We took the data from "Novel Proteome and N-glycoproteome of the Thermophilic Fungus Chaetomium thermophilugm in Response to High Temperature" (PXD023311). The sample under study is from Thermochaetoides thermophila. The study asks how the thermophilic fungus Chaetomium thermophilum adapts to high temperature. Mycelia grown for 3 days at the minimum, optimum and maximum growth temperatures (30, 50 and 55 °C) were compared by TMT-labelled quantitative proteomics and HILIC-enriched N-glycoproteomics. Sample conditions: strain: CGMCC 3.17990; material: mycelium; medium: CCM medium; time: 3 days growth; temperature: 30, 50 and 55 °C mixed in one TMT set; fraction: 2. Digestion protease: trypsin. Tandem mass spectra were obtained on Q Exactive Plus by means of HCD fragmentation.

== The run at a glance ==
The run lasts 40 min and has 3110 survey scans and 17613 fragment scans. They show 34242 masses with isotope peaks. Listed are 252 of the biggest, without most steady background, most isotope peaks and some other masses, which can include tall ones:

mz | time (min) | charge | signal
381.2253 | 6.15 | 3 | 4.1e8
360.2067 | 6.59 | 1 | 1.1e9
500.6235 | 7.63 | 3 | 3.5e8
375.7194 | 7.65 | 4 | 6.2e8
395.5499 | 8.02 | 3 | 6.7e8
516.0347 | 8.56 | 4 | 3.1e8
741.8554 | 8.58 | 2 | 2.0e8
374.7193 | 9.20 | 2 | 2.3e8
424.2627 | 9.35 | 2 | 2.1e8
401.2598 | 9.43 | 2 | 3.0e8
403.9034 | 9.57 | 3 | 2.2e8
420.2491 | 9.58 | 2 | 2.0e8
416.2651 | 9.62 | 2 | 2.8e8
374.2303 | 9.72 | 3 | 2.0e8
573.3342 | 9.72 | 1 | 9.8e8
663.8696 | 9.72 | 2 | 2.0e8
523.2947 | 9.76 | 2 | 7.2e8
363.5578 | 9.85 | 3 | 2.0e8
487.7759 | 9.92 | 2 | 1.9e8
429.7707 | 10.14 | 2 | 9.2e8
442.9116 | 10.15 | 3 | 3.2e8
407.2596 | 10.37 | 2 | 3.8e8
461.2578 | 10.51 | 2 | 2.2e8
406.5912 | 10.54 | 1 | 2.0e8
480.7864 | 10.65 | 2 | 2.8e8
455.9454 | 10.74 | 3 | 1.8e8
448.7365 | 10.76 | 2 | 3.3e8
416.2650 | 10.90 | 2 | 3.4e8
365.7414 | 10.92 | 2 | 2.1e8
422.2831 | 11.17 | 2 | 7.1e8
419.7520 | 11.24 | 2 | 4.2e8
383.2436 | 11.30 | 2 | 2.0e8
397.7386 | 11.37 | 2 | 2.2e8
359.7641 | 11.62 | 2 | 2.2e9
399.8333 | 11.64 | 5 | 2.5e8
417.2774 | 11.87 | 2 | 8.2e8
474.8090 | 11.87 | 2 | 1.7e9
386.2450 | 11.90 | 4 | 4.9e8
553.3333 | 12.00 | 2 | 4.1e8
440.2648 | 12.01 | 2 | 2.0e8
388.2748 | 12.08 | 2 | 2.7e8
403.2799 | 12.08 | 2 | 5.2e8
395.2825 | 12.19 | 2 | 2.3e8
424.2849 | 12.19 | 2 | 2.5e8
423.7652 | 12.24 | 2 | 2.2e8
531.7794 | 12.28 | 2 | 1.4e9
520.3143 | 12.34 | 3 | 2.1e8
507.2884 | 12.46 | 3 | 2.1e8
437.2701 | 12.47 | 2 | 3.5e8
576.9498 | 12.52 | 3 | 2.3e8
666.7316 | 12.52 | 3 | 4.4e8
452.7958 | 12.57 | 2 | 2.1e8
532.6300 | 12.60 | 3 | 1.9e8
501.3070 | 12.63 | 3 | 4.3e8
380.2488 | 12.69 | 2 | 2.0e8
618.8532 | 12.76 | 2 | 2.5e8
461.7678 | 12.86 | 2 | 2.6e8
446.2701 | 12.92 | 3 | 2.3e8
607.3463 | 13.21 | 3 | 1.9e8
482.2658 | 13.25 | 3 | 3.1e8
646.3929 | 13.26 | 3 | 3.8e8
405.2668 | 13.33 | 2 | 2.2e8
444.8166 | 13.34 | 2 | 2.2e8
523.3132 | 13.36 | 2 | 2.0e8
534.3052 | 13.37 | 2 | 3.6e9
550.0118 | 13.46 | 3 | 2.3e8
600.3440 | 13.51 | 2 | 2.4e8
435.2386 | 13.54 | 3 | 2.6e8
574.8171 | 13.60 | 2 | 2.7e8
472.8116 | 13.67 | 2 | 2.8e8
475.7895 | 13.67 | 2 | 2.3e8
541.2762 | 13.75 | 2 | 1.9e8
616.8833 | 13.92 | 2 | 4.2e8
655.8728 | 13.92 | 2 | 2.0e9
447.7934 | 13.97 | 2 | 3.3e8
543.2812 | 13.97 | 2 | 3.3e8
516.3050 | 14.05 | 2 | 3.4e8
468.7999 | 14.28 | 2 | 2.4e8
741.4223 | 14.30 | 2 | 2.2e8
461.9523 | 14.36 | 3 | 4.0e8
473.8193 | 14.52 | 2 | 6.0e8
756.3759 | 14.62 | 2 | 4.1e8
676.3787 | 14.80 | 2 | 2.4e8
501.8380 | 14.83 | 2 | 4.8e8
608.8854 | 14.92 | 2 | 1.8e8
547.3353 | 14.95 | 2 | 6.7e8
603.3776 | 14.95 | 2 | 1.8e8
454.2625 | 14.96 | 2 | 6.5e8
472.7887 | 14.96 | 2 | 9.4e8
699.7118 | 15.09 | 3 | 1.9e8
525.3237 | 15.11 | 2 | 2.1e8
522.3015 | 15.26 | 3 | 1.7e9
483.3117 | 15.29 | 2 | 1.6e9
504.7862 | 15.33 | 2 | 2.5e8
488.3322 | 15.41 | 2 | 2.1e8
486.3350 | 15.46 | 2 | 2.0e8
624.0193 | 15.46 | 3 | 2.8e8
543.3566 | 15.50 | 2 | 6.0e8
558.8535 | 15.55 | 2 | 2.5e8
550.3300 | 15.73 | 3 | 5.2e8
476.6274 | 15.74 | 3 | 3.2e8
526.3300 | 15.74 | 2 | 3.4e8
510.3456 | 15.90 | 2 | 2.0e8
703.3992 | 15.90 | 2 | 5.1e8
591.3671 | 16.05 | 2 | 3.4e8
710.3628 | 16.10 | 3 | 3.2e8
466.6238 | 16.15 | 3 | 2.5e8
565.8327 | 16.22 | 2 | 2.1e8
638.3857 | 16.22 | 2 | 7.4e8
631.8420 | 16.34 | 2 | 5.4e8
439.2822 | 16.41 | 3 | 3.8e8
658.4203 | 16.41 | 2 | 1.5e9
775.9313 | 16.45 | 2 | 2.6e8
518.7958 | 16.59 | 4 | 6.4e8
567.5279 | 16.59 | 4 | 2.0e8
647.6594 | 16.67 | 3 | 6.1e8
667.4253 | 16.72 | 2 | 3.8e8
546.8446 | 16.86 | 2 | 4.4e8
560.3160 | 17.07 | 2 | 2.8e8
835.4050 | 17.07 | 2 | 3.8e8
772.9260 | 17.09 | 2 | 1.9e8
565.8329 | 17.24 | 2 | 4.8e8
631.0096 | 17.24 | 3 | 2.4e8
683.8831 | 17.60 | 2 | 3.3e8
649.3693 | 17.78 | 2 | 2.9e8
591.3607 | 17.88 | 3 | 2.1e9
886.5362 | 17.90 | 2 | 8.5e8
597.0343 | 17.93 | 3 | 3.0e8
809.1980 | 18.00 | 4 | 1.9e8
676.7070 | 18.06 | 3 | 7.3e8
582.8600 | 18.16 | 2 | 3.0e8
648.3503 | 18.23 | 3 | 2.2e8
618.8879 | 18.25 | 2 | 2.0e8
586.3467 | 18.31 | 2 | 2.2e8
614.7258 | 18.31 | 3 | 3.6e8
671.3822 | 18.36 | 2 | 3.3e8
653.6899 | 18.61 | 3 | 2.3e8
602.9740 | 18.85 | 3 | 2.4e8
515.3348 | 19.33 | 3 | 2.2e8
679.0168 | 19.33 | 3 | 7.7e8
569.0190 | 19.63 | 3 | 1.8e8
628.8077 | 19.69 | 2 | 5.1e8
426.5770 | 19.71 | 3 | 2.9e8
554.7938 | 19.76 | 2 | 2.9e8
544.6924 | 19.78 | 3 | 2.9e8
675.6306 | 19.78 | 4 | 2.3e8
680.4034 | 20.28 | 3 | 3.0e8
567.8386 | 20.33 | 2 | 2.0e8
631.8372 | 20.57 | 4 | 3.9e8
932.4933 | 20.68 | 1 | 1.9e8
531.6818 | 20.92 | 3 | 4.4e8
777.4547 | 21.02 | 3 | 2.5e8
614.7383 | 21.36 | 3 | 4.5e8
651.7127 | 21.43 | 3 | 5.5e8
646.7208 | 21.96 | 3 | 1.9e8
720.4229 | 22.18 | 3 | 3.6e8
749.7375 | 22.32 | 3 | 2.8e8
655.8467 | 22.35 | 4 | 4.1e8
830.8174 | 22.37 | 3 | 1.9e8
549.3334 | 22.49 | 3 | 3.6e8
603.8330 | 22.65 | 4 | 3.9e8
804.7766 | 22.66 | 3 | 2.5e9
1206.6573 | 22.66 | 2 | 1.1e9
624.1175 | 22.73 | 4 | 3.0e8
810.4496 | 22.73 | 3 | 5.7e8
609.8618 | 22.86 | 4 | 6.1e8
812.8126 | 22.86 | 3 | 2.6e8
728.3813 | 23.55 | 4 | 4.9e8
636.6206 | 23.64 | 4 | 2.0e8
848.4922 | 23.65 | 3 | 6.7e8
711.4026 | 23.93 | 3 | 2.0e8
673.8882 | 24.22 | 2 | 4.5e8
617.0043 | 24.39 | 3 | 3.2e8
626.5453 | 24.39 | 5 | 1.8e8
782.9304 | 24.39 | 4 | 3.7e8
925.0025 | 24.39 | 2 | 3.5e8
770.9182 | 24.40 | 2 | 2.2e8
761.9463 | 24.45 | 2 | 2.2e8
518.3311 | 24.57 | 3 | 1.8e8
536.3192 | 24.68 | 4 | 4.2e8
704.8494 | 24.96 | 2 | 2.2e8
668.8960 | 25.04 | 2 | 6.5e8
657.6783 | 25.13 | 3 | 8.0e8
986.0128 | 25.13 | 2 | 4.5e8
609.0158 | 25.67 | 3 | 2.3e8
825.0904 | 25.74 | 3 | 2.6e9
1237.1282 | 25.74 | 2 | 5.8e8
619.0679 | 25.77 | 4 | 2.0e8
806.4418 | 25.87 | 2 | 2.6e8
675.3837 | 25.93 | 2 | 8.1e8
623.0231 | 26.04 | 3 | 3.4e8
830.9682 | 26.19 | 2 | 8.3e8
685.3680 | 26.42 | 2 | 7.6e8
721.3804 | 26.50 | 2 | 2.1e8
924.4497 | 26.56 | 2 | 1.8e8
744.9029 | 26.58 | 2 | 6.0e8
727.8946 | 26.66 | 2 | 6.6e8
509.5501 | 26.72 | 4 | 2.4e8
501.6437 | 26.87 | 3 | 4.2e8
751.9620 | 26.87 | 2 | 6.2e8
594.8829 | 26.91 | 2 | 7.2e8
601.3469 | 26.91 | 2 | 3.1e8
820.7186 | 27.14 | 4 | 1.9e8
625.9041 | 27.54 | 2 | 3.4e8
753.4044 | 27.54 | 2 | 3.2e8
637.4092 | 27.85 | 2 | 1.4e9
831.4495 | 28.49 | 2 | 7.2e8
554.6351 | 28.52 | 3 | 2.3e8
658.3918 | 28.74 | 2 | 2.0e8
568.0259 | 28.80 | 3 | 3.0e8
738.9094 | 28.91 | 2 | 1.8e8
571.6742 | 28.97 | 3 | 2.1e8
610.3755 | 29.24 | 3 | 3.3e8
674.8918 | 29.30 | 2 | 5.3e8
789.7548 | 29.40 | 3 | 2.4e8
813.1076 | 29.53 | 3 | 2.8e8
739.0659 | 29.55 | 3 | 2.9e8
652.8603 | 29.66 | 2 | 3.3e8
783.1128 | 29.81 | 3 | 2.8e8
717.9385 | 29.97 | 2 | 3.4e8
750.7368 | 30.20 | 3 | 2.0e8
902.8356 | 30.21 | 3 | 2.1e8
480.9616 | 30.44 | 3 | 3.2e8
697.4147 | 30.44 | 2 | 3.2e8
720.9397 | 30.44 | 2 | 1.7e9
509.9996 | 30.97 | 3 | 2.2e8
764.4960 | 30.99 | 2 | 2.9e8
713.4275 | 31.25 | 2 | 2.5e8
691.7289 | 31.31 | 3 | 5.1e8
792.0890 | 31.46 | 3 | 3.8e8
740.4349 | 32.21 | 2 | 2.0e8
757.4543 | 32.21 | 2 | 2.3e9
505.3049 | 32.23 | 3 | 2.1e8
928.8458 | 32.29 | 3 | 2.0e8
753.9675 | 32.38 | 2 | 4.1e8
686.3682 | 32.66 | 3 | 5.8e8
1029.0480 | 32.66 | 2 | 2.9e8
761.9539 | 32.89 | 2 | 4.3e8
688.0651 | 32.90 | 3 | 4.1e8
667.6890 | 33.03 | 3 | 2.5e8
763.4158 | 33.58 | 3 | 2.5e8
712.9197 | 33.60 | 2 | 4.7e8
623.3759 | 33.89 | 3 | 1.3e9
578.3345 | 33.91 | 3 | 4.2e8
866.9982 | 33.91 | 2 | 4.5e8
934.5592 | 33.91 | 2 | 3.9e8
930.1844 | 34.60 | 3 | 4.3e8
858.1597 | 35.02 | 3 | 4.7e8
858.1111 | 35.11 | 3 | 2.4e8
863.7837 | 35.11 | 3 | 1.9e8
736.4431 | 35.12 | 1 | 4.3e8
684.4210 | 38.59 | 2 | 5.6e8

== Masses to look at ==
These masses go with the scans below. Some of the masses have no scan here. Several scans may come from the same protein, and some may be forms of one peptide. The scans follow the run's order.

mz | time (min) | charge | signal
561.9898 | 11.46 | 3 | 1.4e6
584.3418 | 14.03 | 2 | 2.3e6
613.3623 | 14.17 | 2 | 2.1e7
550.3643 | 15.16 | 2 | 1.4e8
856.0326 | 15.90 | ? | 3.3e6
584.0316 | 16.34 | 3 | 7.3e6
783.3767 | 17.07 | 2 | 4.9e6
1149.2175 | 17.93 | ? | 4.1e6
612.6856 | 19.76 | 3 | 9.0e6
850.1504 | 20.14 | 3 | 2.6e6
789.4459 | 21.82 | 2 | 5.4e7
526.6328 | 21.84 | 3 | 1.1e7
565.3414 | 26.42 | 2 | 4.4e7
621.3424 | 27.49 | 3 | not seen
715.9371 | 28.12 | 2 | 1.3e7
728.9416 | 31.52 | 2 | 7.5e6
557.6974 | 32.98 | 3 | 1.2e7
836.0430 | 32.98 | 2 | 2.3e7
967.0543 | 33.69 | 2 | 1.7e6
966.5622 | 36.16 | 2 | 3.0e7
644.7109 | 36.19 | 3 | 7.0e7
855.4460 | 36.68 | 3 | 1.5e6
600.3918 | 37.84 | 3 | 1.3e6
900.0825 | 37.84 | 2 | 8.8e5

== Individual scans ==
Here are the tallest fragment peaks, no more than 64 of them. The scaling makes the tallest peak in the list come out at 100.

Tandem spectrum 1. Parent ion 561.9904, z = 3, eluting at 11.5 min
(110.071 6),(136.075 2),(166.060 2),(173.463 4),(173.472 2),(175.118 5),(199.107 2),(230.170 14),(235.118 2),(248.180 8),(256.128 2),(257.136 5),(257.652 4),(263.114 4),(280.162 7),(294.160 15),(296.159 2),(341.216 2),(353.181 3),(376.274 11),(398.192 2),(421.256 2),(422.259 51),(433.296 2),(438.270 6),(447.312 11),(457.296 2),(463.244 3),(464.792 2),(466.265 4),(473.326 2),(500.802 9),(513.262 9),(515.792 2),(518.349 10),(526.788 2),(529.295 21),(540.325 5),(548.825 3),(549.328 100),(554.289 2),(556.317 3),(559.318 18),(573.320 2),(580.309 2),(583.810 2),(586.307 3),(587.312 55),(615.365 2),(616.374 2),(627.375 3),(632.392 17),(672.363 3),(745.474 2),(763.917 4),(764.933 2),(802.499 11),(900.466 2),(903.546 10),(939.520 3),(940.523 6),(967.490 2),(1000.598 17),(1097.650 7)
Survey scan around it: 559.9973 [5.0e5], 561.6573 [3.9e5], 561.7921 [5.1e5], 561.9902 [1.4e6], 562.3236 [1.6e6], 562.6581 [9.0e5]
Best match: (tmt)-YH(cam)PPTGINAAK(tmt) 0.75
What each peak is: y_9++ 549.33 | b_2 587.31 | a_2 559.32 | y_8 1000.60 | y_4 632.39 | b_2++ 294.16 | tag ion 230.17 | y_6 802.50 | y_1 376.27 | y_2 447.31 | y_7 903.55 | y_3 518.35 | y_8++ 500.80 | y_9 1097.65 | H immonium 110.07 | y_9-H2O++ 540.33 | int(PPTGI) 466.27 | int(PPTG) 353.18 | p-NH3+++ 556.32 | y_5 745.47 | int(PTG) 256.13 | int(PPTGIN) 580.31 | b_7++ 526.79 | int(PPT) 296.16 | Y immonium 136.08 | b_8++ 583.81 | y_4-NH3 615.37 | int(PTGINA) 554.29 | int(PT) 199.11

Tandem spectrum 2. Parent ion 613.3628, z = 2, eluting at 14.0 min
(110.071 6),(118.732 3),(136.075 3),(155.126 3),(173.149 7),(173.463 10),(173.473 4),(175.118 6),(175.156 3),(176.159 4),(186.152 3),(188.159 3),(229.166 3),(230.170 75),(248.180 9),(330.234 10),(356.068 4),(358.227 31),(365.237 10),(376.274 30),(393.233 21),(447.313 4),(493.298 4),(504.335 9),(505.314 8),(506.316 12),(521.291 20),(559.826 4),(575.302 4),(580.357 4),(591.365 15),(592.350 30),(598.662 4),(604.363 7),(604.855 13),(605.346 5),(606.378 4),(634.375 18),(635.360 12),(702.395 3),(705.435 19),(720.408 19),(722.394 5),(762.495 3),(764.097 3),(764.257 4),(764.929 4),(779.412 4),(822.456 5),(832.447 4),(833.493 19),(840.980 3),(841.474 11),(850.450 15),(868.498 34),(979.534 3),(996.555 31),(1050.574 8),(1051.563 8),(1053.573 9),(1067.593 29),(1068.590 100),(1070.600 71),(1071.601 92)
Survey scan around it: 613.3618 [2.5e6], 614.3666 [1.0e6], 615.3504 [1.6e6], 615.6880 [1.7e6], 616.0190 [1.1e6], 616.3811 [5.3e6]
Best match: (tmt)-YIESGAK(tmt) 0.99
What each peak is: tag ion 230.17 | y_1 376.27 | b_1 393.23 | y_6 833.49 | y_5 720.41 | y_4 591.37 | b_6 850.45 | p-NH3++ 604.86 | b_2 506.32 | b_3 635.36 | a_1 365.24 | y_3 504.34 | p-H2O++ 604.36 | a_6 822.46 | b_4 722.39 | y_2 447.31 | b_5 779.41 | Y immonium 136.08 | y_5-H2O 702.40

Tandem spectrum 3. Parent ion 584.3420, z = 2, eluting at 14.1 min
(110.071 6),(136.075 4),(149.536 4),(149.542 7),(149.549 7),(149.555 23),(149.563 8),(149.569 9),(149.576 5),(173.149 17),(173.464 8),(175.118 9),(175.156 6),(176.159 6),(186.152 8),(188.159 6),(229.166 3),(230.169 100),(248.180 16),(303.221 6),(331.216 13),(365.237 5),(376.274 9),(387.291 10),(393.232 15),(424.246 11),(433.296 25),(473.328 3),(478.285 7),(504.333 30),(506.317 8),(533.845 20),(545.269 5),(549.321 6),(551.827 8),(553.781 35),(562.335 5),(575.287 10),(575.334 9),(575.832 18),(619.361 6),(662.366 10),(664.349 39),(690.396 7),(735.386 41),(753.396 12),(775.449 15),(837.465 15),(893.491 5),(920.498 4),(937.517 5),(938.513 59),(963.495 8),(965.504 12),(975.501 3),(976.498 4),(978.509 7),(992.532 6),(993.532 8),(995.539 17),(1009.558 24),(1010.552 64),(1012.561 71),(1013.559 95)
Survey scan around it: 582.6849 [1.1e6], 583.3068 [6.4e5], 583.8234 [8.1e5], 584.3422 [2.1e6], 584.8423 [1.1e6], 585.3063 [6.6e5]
Best match: (tmt)-TFADAGK(tmt) 0.99
What each peak is: tag ion 230.17 | b_5 735.39 | b_4 664.35 | y_3 504.33 | y_2 433.30 | p-NH3++ 575.83 | y_6 837.47 | b_1 331.22 | y_1 376.27 | p-H2O++ 575.33 | b_2 478.29 | y_5 690.40 | a_1 303.22 | y_4 619.36 | b_3 549.32

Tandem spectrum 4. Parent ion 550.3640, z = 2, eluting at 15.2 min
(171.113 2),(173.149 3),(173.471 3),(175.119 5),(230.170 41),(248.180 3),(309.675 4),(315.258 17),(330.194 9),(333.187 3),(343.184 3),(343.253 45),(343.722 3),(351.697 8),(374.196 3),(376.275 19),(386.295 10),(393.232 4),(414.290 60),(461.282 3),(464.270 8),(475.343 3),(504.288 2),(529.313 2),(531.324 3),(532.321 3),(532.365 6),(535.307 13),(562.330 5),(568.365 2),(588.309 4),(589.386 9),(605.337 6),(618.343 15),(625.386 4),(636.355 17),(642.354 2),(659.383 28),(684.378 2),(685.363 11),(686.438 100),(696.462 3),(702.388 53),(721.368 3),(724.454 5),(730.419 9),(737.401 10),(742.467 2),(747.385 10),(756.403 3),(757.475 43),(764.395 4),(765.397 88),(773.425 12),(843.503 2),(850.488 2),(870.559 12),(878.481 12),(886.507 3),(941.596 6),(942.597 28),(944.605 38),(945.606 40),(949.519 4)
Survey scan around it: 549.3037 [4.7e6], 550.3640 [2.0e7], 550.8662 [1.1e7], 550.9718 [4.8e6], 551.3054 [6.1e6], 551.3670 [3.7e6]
Best match: (tmt)-LAPGGVK(tmt) 0.99
What each peak is: y_5 686.44 | b_2 414.29 | b_1 343.25 | y_6 757.48 | tag ion 230.17 | y_1 376.28 | a_1 315.26 | a_2 386.30 | y_4 589.39 | y_3 532.37 | b_6 724.45 | b_5 625.39 | y_2 475.34 | y_5++ 343.72 | a_6 696.46 | b_4 568.37

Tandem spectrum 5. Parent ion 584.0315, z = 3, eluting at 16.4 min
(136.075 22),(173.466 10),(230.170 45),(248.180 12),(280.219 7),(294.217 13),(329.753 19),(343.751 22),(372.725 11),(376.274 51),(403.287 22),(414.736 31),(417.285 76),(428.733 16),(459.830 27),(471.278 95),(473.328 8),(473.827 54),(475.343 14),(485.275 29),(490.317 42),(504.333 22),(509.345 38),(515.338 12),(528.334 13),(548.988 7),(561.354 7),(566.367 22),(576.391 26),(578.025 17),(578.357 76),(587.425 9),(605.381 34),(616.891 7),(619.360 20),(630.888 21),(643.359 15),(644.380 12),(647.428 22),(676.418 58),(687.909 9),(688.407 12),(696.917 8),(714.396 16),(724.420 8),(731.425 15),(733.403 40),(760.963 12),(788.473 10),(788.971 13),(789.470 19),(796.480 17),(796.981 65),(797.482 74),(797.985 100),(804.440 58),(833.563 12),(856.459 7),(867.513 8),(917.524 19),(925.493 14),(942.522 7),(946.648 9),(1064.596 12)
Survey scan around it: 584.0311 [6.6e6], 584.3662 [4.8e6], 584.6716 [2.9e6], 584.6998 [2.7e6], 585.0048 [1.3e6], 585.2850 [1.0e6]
Best match: (tmt)-K(tmt)VFIANENK(tmt) 0.99
What each peak is: p-NH3+++ 578.36 | b_3++ 417.29 | y_5 804.44 | b_4++ 473.83 | y_1 376.27 | tag ion 230.17 | y_2 490.32 | y_4 733.40 | b_5++ 509.35 | b_2++ 343.75 | b_6++ 566.37 | b_7++ 630.89 | y_3 619.36 | y_6 917.52 | p-H2O+++ 578.03 | b_1++ 294.22 | b_8++ isotope 688.41 | b_3 833.56 | y_7 1064.60 | b_4 946.65 | b_1 587.43 | b_8++ 687.91

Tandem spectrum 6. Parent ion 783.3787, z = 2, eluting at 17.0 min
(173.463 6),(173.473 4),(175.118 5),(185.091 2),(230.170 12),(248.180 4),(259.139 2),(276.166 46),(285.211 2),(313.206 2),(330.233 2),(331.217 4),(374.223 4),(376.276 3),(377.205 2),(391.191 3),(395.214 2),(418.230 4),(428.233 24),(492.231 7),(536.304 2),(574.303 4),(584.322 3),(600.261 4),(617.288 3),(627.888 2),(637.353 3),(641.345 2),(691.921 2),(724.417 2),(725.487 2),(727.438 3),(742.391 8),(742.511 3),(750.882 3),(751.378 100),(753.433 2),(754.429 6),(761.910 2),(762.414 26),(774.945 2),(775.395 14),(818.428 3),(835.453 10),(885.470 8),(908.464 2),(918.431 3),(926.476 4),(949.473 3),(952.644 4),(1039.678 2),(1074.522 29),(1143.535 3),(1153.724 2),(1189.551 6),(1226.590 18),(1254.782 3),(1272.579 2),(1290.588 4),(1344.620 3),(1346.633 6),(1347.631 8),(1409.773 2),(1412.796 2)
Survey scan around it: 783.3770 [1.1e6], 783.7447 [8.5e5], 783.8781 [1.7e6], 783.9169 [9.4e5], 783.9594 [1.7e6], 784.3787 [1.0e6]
Best match: (tmt)-M(ox)N(deam)GVGIMPEDTR 0.99
What each peak is: p-CH4SO++ 751.38 | y_2 276.17 | y_10 1074.52 | b_2-CH4SO 428.23 | b_10-CH4SO 1226.59 | tag ion 230.17 | b_7-CH4SO 885.47 | b_2 492.23 | b_6-CH4SO 754.43 | y_11 1189.55 | y_1 175.12 | b_10 1290.59 | y_5-NH3 600.26 | y_8 918.43 | y_5 617.29 | b_7 949.47 | b_6 818.43 | b_4-CH4SO 584.32 | y_3 391.19 | b_1 377.21 | b_5-CH4SO 641.35 | b_10-H2O 1272.58 | y_2-NH3 259.14

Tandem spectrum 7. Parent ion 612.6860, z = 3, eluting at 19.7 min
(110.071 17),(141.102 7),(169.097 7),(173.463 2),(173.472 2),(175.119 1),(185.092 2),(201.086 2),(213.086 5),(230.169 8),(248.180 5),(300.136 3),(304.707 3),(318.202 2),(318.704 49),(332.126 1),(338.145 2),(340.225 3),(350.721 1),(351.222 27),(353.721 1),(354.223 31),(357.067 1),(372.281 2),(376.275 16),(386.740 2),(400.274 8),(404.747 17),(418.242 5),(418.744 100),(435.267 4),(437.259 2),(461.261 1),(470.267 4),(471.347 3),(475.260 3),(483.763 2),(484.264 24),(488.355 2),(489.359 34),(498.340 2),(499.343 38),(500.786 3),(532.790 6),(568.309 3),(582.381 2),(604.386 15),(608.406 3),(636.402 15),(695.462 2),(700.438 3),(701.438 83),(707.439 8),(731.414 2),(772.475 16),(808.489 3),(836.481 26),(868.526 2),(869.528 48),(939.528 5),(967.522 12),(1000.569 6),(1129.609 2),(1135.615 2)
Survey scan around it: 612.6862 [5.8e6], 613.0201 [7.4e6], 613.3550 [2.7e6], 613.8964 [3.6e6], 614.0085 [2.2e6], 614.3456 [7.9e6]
Best match: (tmt)-GIVHAEMPAPDLK(tmt) 0.99
What each peak is: b_6++ 418.74 | y_4 701.44 | b_4++ 318.70 | y_6 869.53 | b_3 499.34 | y_2 489.36 | b_5++ 354.22 | y_4++ 351.22 | b_6 836.48 | b_7++ 484.26 | H immonium 110.07 | y_1 376.28 | y_5 772.48 | y_3 604.39 | b_4 636.40 | b_7 967.52 | b_5 707.44 | tag ion 230.17 | b_2 400.27 | int(PA) 169.10 | int(PA-CO) 141.10 | b_8++ 532.79 | y_7 1000.57 | int(PD) 213.09 | a_7 939.53 | y_6++ 435.27 | a_6 808.49 | a_4 608.41 | int(MPA) 300.14 | b_9++ 568.31 | a_3 471.35 | b_7-H2O++ 475.26 | y_7++ 500.79 | y_5++ 386.74 | y_8 1129.61 | int(AE) 201.09 | b_9 1135.62 | int(PD-CO) 185.09 | int(HAE) 338.15 | a_2 372.28 | int(AEM) 332.13

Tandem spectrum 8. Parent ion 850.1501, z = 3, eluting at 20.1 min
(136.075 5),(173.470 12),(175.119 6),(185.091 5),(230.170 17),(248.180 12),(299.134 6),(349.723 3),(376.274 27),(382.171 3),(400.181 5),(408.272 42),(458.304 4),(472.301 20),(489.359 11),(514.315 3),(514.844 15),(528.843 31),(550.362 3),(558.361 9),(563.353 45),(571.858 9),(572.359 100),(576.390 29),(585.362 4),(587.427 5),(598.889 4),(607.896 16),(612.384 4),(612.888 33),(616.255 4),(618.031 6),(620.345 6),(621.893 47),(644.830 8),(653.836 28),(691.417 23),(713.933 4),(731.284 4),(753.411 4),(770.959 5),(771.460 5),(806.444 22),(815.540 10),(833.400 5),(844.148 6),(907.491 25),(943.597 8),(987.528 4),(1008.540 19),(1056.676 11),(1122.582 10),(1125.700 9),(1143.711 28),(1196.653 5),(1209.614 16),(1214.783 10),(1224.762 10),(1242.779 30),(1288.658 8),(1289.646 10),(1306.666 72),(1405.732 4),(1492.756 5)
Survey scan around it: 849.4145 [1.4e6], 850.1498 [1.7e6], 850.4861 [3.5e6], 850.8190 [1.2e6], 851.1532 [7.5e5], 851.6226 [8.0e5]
Best match: (tmt)-K(tmt)IDQISVPSNTTDDSLK(tmt) 0.99
What each peak is: b_6++ 572.36 | y_10 1306.67 | b_7++ 621.89 | b_6-H2O++ 563.35 | b_3++ 408.27 | b_7-H2O++ 612.89 | b_5++ 528.84 | b_7 1242.78 | y_3 576.39 | b_6 1143.71 | y_10++ 653.84 | y_1 376.27 | y_6 907.49 | y_4 691.42 | y_5 806.44 | b_4++ 472.30 | y_7 1008.54 | tag ion 230.17 | y_9 1209.61 | y_2 489.36 | b_5 1056.68 | b_3 815.54 | y_8 1122.58 | b_7-H2O 1224.76 | y_10-NH3 1289.65 | a_7 1214.78 | b_6-H2O 1125.70 | y_10-H2O 1288.66 | y_10-H2O++ 644.83 | b_4 943.60 | int(PSN) 299.13 | p-H2O+++ 844.15 | b_10++ isotope 771.46 | int(PSNT) 400.18 | int(PS) 185.09 | y_12 1492.76 | b_10++ 770.96 | b_1 587.43 | b_9++ 713.93 | y_11 1405.73 | int(PSNTTD) 616.26

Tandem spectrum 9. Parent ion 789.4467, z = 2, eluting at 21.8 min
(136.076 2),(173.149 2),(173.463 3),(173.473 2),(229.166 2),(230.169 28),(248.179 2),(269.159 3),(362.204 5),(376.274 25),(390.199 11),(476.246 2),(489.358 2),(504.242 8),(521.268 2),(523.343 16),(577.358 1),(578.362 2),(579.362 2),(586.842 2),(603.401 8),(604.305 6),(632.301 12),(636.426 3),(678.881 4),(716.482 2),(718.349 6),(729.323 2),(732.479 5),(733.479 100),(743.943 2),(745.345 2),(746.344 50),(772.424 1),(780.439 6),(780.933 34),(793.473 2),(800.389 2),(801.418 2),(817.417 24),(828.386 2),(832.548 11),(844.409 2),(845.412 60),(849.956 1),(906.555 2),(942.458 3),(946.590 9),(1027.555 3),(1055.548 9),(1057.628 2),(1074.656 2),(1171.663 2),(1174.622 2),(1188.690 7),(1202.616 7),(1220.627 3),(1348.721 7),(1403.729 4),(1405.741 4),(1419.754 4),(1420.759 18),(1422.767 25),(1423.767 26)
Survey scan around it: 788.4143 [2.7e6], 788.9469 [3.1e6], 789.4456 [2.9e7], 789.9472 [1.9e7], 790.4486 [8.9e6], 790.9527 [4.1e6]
Best match: (tmt)-C(cam)NQNVPLFK(tmt) 0.99
What each peak is: y_4 733.48 | b_5 845.41 | b_4 746.34 | p-NH3++ 780.93 | tag ion 230.17 | y_1 376.27 | a_5 817.42 | y_2 523.34 | b_3 632.30 | y_5 832.55 | b_1 390.20 | b_7 1055.55 | y_6 946.59 | b_2 504.24 | b_8 1202.62 | y_8 1188.69 | a_3 604.31 | a_4 718.35 | p-H2O++ 780.44 | a_1 362.20 | y_3 636.43 | b_6 942.46 | a_7 1027.56 | y_7 1074.66 | a_8 1174.62 | b_5-NH3 828.39 | y_7-NH3 1057.63 | a_2 476.25 | b_4-NH3 729.32 | y_8-NH3 1171.66

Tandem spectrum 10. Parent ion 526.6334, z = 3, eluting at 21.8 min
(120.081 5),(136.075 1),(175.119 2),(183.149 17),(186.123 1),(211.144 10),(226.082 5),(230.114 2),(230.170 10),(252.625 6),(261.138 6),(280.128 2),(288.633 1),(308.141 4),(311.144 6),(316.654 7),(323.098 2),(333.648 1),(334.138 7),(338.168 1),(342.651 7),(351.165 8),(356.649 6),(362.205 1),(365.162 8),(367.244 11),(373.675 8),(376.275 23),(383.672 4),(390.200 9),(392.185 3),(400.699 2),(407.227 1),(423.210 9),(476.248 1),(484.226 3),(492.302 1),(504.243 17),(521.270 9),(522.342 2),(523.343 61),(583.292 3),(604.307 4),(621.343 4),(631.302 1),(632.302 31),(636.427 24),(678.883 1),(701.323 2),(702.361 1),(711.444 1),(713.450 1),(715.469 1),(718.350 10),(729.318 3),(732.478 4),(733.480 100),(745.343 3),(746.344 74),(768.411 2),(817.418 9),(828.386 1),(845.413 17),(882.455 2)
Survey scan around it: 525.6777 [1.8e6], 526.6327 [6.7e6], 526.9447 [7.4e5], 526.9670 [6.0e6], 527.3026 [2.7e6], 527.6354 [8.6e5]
The same neutral mass as scan 9, at another charge and at about the same time. The peaks in common include scan 9's b_2, b_3, b_4, b_5, y_1, y_2, y_3 and y_4.
Best match: (tmt)-C(cam)NQNVPLFK(tmt) 0.99
What each peak is: y_4 733.48 | b_4 746.34 | y_2 523.34 | b_3 632.30 | y_3 636.43 | y_1 376.28 | int(PL-CO) 183.15 | b_2 504.24 | b_5 845.41 | y_4++ 367.24 | a_4 718.35 | int(PL) 211.14 | tag ion 230.17 | a_5 817.42 | b_1 390.20 | F immonium 120.08 | a_3 604.31 | b_4-NH3 729.32 | b_5-NH3 828.39 | a_1 362.21 | a_2 476.25 | y_4-H2O 715.47

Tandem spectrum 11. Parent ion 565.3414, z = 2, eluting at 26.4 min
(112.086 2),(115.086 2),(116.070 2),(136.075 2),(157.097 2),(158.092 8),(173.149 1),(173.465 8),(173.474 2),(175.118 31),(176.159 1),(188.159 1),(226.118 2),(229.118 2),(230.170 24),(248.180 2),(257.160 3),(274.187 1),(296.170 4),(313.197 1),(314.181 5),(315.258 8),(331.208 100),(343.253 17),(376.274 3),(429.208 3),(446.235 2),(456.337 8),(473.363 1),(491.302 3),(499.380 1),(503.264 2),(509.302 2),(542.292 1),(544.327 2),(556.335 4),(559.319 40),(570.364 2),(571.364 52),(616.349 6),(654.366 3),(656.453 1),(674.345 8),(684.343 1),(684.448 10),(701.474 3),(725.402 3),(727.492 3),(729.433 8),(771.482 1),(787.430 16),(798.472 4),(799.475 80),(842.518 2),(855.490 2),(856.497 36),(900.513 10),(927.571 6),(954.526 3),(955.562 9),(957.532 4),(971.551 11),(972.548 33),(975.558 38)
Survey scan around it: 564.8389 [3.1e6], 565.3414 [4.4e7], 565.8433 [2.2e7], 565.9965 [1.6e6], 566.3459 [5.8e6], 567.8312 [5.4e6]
Best match: (tmt)-LLDLDGVR 0.99
What each peak is: y_3 331.21 | b_5 799.48 | b_3 571.36 | y_5 559.32 | b_6 856.50 | y_1 175.12 | tag ion 230.17 | b_1 343.25 | y_7 787.43 | b_4 684.45 | b_7 955.56 | y_1-NH3 158.09 | a_1 315.26 | b_2 456.34 | y_6 674.35 | a_7 927.57 | y_3-NH3 314.18 | p-H2O++ 556.34 | y_4-NH3 429.21 | y_2-NH3 257.16 | int(LD) 229.12 | y_4 446.24 | R-NH3 immonium 112.09 | int(GV) 157.10 | a_5 771.48 | y_2 274.19 | y_5-NH3 542.29 | a_4 656.45 | y_3-H2O 313.20

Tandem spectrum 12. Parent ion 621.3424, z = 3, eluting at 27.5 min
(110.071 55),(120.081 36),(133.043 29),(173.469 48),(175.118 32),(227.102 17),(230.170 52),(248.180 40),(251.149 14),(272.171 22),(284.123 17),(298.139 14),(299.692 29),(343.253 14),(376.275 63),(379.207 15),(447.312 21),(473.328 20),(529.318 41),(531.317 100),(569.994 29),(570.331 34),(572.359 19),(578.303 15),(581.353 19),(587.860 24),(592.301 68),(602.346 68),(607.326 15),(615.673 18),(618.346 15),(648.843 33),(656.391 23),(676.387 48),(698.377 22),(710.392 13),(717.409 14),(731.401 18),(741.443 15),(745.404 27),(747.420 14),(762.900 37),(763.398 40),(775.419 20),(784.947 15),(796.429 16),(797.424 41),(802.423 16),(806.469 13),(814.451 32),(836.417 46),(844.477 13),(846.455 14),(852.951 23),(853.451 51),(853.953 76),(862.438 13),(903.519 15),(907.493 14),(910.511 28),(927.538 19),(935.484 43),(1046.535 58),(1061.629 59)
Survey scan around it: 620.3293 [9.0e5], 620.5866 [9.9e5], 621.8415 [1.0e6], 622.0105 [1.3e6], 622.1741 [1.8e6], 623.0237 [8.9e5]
Best match: (tmt)-GLEFC(cam)VLSEGLRPR 0.99
What each peak is: tag ion 230.17 | b_4 676.39 | b_5 836.42 | b_6 935.48 | y_7-NH3 797.42 | b_3 529.32 | F immonium 120.08 | y_7 814.45 | y_1 175.12 | C(cam) immonium 133.04 | y_5++ 299.69 | y_8-NH3 910.51 | y_2 272.17 | y_5-NH3 581.35 | y_8 927.54 | p-NH3+++ 615.67 | a_6 907.49 | y_6-NH3 710.39

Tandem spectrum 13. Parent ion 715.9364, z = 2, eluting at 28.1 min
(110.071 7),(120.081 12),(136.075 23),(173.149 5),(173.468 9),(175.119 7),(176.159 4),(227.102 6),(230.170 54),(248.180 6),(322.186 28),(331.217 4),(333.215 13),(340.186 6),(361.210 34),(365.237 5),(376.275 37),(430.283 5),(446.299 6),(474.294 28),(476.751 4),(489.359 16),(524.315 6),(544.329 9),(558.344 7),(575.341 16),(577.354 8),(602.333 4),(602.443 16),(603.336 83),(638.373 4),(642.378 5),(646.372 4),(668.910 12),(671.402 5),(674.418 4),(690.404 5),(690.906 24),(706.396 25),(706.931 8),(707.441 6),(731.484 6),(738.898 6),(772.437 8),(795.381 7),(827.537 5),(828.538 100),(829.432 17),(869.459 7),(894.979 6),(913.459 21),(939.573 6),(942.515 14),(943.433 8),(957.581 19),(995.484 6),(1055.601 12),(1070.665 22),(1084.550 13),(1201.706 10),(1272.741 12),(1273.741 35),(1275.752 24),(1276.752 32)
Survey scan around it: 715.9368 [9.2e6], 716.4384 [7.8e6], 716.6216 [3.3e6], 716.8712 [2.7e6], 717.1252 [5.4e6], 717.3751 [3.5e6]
Best match: (tmt)-MLEPELLK(tmt) 0.99
What each peak is: y_5 828.54 | b_3 603.34 | tag ion 230.17 | y_1 376.28 | b_1 361.21 | b_2 474.29 | y_7 1070.67 | y_6 957.58 | b_5 829.43 | a_3 575.34 | y_2 489.36 | y_3 602.44 | b_6 942.52 | a_1 333.22 | b_7 1055.60 | p-H2O++ 706.93 | y_6-H2O 939.57 | int(LEP) 340.19 | int(EP) 227.10 | y_4 731.48 | a_2 446.30

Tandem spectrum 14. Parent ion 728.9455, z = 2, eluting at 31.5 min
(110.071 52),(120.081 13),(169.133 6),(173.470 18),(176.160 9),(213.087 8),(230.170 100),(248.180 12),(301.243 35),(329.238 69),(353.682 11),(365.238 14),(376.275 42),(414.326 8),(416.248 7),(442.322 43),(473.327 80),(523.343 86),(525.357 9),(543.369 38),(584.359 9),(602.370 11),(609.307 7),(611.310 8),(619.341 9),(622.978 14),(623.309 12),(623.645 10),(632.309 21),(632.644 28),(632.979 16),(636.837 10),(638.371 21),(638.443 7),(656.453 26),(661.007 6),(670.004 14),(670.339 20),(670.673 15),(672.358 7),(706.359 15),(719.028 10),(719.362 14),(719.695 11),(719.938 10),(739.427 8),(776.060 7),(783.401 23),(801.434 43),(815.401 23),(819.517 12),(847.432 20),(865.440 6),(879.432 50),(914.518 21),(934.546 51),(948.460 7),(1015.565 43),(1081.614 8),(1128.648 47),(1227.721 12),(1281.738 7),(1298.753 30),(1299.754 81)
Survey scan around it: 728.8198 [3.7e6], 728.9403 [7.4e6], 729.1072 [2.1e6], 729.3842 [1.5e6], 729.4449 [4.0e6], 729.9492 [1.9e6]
Best match: (tmt)-VITIYDFK(tmt) 0.99
What each peak is: tag ion 230.17 | y_2 523.34 | b_1 329.24 | b_6 934.55 | y_7 1128.65 | b_2 442.32 | y_4 801.43 | y_6 1015.57 | y_1 376.28 | b_3 543.37 | a_1 301.24 | b_4 656.45 | y_3 638.37 | y_5 914.52 | F immonium 120.08 | b_5 819.52 | p-H2O++ 719.94 | b_3-H2O 525.36 | a_2 414.33 | b_7 1081.61 | b_4-H2O 638.44

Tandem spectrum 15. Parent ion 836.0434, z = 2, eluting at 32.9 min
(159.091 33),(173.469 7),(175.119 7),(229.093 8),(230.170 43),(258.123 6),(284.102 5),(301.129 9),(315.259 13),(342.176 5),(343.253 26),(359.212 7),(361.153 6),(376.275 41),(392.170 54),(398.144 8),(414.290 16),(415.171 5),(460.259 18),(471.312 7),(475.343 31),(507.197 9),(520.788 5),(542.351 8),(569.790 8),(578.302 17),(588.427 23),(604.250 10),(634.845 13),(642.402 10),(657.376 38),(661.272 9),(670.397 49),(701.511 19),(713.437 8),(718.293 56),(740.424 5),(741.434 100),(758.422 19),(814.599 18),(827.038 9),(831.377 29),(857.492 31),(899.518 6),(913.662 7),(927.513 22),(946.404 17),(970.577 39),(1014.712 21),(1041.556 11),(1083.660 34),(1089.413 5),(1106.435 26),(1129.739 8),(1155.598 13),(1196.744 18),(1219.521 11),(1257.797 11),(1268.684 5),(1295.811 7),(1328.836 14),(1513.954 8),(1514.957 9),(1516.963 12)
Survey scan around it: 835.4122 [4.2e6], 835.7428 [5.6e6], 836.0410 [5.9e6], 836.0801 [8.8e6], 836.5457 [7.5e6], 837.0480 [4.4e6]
Best match: (tmt)-LAGADTVLLIVK(tmt) 0.99
What each peak is: tag ion 230.17 | y_1 376.28 | b_8 970.58 | b_5 657.38 | b_9 1083.66 | b_7 857.49 | y_2 475.34 | b_1 343.25 | y_3 588.43 | y_7 1014.71 | y_4 701.51 | b_6 758.42 | y_5 814.60 | b_10 1196.74 | b_2 414.29 | y_11 1328.84 | a_1 315.26 | y_10 1257.80 | p-H2O++ 827.04 | y_8 1129.74 | b_4 542.35 | b_3 471.31 | y_6 913.66 | b_11 1295.81

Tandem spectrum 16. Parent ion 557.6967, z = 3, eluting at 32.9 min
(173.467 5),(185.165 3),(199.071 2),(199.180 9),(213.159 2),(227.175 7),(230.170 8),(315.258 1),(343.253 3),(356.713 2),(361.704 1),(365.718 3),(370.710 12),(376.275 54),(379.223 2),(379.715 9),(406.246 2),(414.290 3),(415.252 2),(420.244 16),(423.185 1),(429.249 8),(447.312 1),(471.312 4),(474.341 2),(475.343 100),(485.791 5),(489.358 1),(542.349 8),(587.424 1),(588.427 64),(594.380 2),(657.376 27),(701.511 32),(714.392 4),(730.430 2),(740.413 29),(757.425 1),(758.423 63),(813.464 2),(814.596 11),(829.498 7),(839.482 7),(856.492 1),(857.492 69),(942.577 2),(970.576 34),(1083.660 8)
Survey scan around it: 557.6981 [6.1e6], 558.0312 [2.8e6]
The same neutral mass as scan 15, at another charge and at about the same time. Recurring here: scan 15's b_7, b_8, b_9, y_1, y_2, y_3, y_4 and y_5.
Best match: (tmt)-LAGADTVLLIVK(tmt) 0.99
What each peak is: y_2 475.34 | b_7 857.49 | y_3 588.43 | b_6 758.42 | y_1 376.28 | b_8 970.58 | y_4 701.51 | b_6-H2O 740.41 | b_5 657.38 | y_5 814.60 | int(LL-CO) 199.18 | b_4 542.35 | tag ion 230.17 | b_9 1083.66 | b_7-H2O 839.48 | a_7 829.50 | int(LL) 227.18 | b_3 471.31 | b_2 414.29 | int(VL-CO) 185.17 | b_1 343.25 | a_6 730.43 | a_8 942.58 | int(VL) 213.16 | a_1 315.26

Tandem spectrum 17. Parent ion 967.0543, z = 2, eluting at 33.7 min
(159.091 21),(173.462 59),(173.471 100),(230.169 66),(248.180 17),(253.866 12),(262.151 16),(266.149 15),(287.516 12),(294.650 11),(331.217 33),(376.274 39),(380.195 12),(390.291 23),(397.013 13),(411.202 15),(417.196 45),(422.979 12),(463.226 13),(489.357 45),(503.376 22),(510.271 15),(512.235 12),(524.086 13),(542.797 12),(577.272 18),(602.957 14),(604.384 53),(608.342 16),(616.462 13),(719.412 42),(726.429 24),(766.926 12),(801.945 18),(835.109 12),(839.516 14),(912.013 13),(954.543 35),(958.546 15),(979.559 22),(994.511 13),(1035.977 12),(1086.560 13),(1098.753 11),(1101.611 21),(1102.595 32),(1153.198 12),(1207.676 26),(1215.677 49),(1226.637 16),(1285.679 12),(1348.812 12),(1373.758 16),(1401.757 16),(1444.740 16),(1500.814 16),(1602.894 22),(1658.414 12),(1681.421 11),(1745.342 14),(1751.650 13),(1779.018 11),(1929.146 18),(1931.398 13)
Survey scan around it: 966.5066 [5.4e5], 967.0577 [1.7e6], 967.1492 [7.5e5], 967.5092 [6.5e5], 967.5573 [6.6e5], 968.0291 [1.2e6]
Best match: (tmt)-TPQAVLDFLN(deam)DLK(tmt) 0.99
What each peak is: tag ion 230.17 | y_3 604.38 | y_2 489.36 | y_4 719.41 | y_1 376.27 | b_7 954.54 | b_1 331.22 | y_8 1207.68 | b_5 726.43 | y_6 979.56 | y_12 1602.89 | b_8 1101.61 | y_12++ 801.95 | b_11 1444.74 | p-NH3++ 958.55 | b_6 839.52

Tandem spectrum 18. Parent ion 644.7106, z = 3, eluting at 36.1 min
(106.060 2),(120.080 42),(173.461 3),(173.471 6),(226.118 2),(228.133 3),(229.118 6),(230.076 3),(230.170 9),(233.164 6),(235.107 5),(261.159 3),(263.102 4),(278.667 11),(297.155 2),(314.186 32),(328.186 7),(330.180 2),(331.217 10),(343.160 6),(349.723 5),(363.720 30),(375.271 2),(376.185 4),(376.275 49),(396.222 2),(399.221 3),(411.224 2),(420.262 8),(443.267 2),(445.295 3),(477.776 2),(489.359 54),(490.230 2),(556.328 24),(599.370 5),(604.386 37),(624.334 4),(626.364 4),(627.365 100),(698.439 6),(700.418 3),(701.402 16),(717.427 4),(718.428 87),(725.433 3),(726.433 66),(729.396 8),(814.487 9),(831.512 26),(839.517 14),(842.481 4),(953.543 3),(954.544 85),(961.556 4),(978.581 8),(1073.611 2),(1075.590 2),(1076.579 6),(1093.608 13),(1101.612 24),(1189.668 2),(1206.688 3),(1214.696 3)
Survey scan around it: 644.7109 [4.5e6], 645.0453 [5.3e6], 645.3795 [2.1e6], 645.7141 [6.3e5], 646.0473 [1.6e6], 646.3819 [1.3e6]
Relative to scan 17, this peptide measures about 0.98 Da lighter. Shared peaks include that scan's b_1, b_5, b_6, b_7, b_8, y_1, y_2 and y_3. Shifted by that mass: scan 17's y_4 to 718.43, y_6 to 978.58, y_8 to 1206.69.
Best match: (tmt)-TPQAVLDFLNDLK(tmt) 0.99
What each peak is: b_4 627.37 | y_4 718.43 | b_7 954.54 | b_5 726.43 | y_2 489.36 | y_1 376.28 | F immonium 120.08 | y_3 604.39 | y_5 831.51 | b_3 556.33 | b_8 1101.61 | y_4-NH3 701.40 | b_6 839.52 | y_7 1093.61 | b_1 331.22 | y_5-NH3 814.49 | tag ion 230.17 | y_6 978.58 | int(VLD) 328.19 | int(LD) 229.12 | a_5 698.44 | int(FL-CO) 233.16 | int(LND) 343.16 | y_7-NH3 1076.58 | int(DF-CO) 235.11 | a_4 599.37 | int(DF) 263.10 | int(LDF) 376.19 | int(PQAVLD) 624.33 | y_6-NH3 961.56 | y_4-H2O 700.42 | y_8 1206.69 | int(ND) 230.08 | int(AVLD) 399.22 | b_9 1214.70 | int(LN) 228.13 | int(FL) 261.16 | a_8 1073.61 | y_8-NH3 1189.67 | int(DFLN) 490.23 | int(PQAV) 396.22 | int(PQA) 297.16 | int(PQ) 226.12 | y_7-H2O 1075.59

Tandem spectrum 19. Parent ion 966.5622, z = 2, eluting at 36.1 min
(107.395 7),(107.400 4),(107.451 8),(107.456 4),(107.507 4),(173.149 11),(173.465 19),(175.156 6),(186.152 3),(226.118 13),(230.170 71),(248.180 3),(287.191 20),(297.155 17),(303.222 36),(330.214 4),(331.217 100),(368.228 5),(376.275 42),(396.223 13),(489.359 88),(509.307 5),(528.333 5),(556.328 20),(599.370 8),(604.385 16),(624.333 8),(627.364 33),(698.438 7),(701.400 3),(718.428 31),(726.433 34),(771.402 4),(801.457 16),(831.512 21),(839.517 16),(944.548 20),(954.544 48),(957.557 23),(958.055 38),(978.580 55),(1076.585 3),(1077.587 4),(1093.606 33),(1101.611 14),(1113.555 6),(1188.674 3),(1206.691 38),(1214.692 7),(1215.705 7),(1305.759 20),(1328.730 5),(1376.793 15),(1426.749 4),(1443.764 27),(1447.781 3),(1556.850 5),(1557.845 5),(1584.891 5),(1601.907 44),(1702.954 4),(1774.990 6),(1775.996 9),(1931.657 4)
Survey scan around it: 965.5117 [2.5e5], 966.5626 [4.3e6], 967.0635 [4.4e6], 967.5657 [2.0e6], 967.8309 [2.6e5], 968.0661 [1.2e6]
The same neutral mass as scan 18, in a different charge state and at about the same time. Recurring here: scan 18's y_1, y_2, y_3, y_4, y_5, y_6, y_7 and y_8.
Best match: (tmt)-TPQAVLDFLNDLK(tmt) 0.99
What each peak is: b_1 331.22 | y_2 489.36 | tag ion 230.17 | y_6 978.58 | b_7 954.54 | y_12 1601.91 | y_1 376.28 | y_8 1206.69 | p-NH3++ 958.06 | a_1 303.22 | b_5 726.43 | b_4 627.36 | y_7 1093.61 | y_4 718.43 | b_11 1443.76 | p-H2O++ 957.56 | y_5 831.51 | b_3 556.33 | y_9 1305.76 | int(PQA) 297.16 | b_6 839.52 | y_3 604.39 | y_12++ 801.46 | y_10 1376.79 | b_8 1101.61 | int(PQAV) 396.22 | int(PQ) 226.12 | a_4 599.37 | int(PQAVLD) 624.33 | b_9 isotope 1215.71 | b_9 1214.69 | a_5 698.44 | a_3 528.33 | b_12 isotope 1557.85 | b_10 1328.73 | y_12-NH3 1584.89 | b_12 1556.85 | int(PQAVL) 509.31 | b_11-NH3 1426.75 | y_7-NH3 isotope 1077.59 | y_8-H2O 1188.67 | y_4-NH3 701.40 | y_7-NH3 1076.59

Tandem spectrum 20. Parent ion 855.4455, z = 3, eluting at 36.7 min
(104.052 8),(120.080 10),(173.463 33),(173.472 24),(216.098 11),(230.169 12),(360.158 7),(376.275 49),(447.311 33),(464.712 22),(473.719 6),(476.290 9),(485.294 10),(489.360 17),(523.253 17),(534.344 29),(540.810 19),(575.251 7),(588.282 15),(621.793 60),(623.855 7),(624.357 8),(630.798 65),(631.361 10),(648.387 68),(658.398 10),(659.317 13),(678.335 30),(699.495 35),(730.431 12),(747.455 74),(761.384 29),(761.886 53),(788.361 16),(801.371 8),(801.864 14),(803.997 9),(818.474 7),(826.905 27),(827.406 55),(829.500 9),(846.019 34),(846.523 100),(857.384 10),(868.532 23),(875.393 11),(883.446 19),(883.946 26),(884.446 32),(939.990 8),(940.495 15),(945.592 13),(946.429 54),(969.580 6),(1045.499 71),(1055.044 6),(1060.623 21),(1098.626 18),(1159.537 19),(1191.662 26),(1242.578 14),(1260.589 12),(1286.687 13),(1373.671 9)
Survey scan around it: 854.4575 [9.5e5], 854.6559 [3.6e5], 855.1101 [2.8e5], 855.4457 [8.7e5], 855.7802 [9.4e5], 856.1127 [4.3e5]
Best match: (tmt)-EGGN(deam)AESAVNTLMDVVVNSAK(tmt) 0.95
What each peak is: y_6 846.52 | y_5 747.46 | b_9 1045.50 | y_4 648.39 | b_8 946.43 | y_1 376.28 | y_2 447.31 | y_3 534.34 | y_9 1191.66 | y_8 1060.62 | b_10 1159.54 | b_6 788.36 | b_4 588.28 | b_11-H2O 1242.58 | y_7 945.59 | b_5 659.32 | y_5-NH3 730.43 | tag ion 230.17 | b_11 1260.59 | b_7 875.39 | int(NT) 216.10 | b_7-H2O 857.38 | y_4-NH3 631.36 | y_6-NH3 829.50 | b_12 1373.67 | M immonium 104.05 | int(LMD) 360.16

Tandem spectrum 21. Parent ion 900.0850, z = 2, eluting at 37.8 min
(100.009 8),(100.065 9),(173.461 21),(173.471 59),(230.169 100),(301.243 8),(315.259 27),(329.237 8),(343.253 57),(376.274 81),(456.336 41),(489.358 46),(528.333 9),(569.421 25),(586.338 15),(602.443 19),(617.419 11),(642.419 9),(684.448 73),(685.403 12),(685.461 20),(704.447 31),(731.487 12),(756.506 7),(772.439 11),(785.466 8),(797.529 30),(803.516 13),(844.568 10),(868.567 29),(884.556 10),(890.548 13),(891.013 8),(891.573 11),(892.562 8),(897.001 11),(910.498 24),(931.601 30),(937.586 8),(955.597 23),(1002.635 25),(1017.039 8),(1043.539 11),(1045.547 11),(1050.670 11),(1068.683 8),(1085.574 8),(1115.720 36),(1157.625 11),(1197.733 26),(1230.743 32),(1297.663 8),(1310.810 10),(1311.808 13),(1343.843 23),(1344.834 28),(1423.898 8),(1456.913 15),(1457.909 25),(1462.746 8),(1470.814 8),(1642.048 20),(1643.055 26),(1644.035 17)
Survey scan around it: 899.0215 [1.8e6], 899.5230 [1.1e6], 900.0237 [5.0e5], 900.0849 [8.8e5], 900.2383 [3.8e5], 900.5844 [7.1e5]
Best match: (tmt)-IILDLASLELLK(tmt) 0.99
What each peak is: tag ion 230.17 | y_1 376.27 | b_4 684.45 | b_1 343.25 | y_2 489.36 | b_2 456.34 | y_8 1115.72 | y_9 1230.74 | b_5 797.53 | y_6 931.60 | b_6 868.57 | a_1 315.26 | b_9 1197.73 | b_3 569.42 | y_7 1002.64 | y_11 isotope 1457.91 | b_7 955.60 | y_3 602.44 | y_11 1456.91 | b_10 isotope 1311.81 | y_4 731.49 | b_8-H2O 1050.67 | p-NH3++ 891.57 | b_10 1310.81 | y_5 844.57 | b_8 1068.68 | b_7-H2O 937.59 | b_11 1423.90

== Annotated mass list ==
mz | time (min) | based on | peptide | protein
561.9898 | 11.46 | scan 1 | (tmt)-YH(cam)PPTGINAAK(tmt) (uncertain) | Putative chaperone binding protein (G0S8W2), if the peptide is right
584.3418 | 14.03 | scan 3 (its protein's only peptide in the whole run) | (tmt)-TFADAGK(tmt) | Vps41 beta-propeller domain-containing protein (G0S390) (rests on one peptide)
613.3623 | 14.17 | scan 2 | (tmt)-YIESGAK(tmt) | Dtdp-4-dehydrorhamnose reductase-like protein (G0S7S0)
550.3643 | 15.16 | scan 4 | (tmt)-LAPGGVK(tmt) | Metalloendopeptidase-like protein (G0S7K9)
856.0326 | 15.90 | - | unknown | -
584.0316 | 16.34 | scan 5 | (tmt)-K(tmt)VFIANENK(tmt) | Metalloendopeptidase-like protein (G0S7K9)
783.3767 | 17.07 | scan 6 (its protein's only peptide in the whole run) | (tmt)-M(ox)N(deam)GVGIMPEDTR | fructose-2,6-bisphosphate 2-phosphatase (G0RYV0) (rests on one peptide)
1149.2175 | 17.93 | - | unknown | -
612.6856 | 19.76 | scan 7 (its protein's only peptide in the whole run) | (tmt)-GIVHAEMPAPDLK(tmt) | Pirin-like protein (G0RXY5) (rests on one peptide)
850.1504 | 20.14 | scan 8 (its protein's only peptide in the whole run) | (tmt)-K(tmt)IDQISVPSNTTDDSLK(tmt) | DnaJ homologue subfamily C member 28 conserved domain-containing protein (G0RYZ4) (rests on one peptide)
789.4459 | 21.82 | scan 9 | (tmt)-C(cam)NQNVPLFK(tmt) | Metalloendopeptidase-like protein (G0S7K9)
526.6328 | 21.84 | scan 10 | (tmt)-C(cam)NQNVPLFK(tmt) | Metalloendopeptidase-like protein (G0S7K9)
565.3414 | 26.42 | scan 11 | (tmt)-LLDLDGVR | Multifunctional tryptophan biosynthesis protein (G0SFH6)
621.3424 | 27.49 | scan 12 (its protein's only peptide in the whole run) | (tmt)-GLEFC(cam)VLSEGLRPR | DNA ligase (G0S6M3) (rests on one peptide)
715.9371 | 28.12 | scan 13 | (tmt)-MLEPELLK(tmt) | Multifunctional tryptophan biosynthesis protein (G0SFH6)
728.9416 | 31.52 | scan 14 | (tmt)-VITIYDFK(tmt) | Putative chaperone binding protein (G0S8W2)
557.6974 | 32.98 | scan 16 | (tmt)-LAGADTVLLIVK(tmt) | Multifunctional tryptophan biosynthesis protein (G0SFH6)
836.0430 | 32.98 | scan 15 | (tmt)-LAGADTVLLIVK(tmt) | Multifunctional tryptophan biosynthesis protein (G0SFH6)
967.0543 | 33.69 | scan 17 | (tmt)-TPQAVLDFLN(deam)DLK(tmt) | Metalloendopeptidase-like protein (G0S7K9)
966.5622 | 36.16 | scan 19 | (tmt)-TPQAVLDFLNDLK(tmt) | Metalloendopeptidase-like protein (G0S7K9)
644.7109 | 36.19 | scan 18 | (tmt)-TPQAVLDFLNDLK(tmt) | Metalloendopeptidase-like protein (G0S7K9)
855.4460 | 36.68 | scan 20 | (tmt)-EGGN(deam)AESAVNTLMDVVVNSAK(tmt) | Dtdp-4-dehydrorhamnose reductase-like protein (G0S7S0)
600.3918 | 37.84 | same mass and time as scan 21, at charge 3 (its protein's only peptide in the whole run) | (tmt)-IILDLASLELLK(tmt) | Putative iron-sulfur protein (G0SFK9) (rests on one peptide)
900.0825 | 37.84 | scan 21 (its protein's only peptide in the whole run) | (tmt)-IILDLASLELLK(tmt) | Putative iron-sulfur protein (G0SFK9) (rests on one peptide)

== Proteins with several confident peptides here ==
- Scans 2 and 20: 2 peptides of Dtdp-4-dehydrorhamnose reductase-like protein (CTHT_0028600, G0S7S0, Chaetomium thermophilum). These scans cover residues 177-197 and 230-236 of its 322 residues.
- Scans 4, 5, 9, 10, 17, 18 and 19: 4 peptides of Metalloendopeptidase-like protein (CTHT_0036690, G0S7K9, Chaetomium thermophilum). These scans cover residues 256-273, 303-315 and 318-324 of its 722 residues.
- Scans 11, 13, 15 and 16: 3 peptides of Multifunctional tryptophan biosynthesis protein (CTHT_0070860, G0SFH6, Chaetomium thermophilum). These scans cover residues 384-403 and 701-708 of its 775 residues.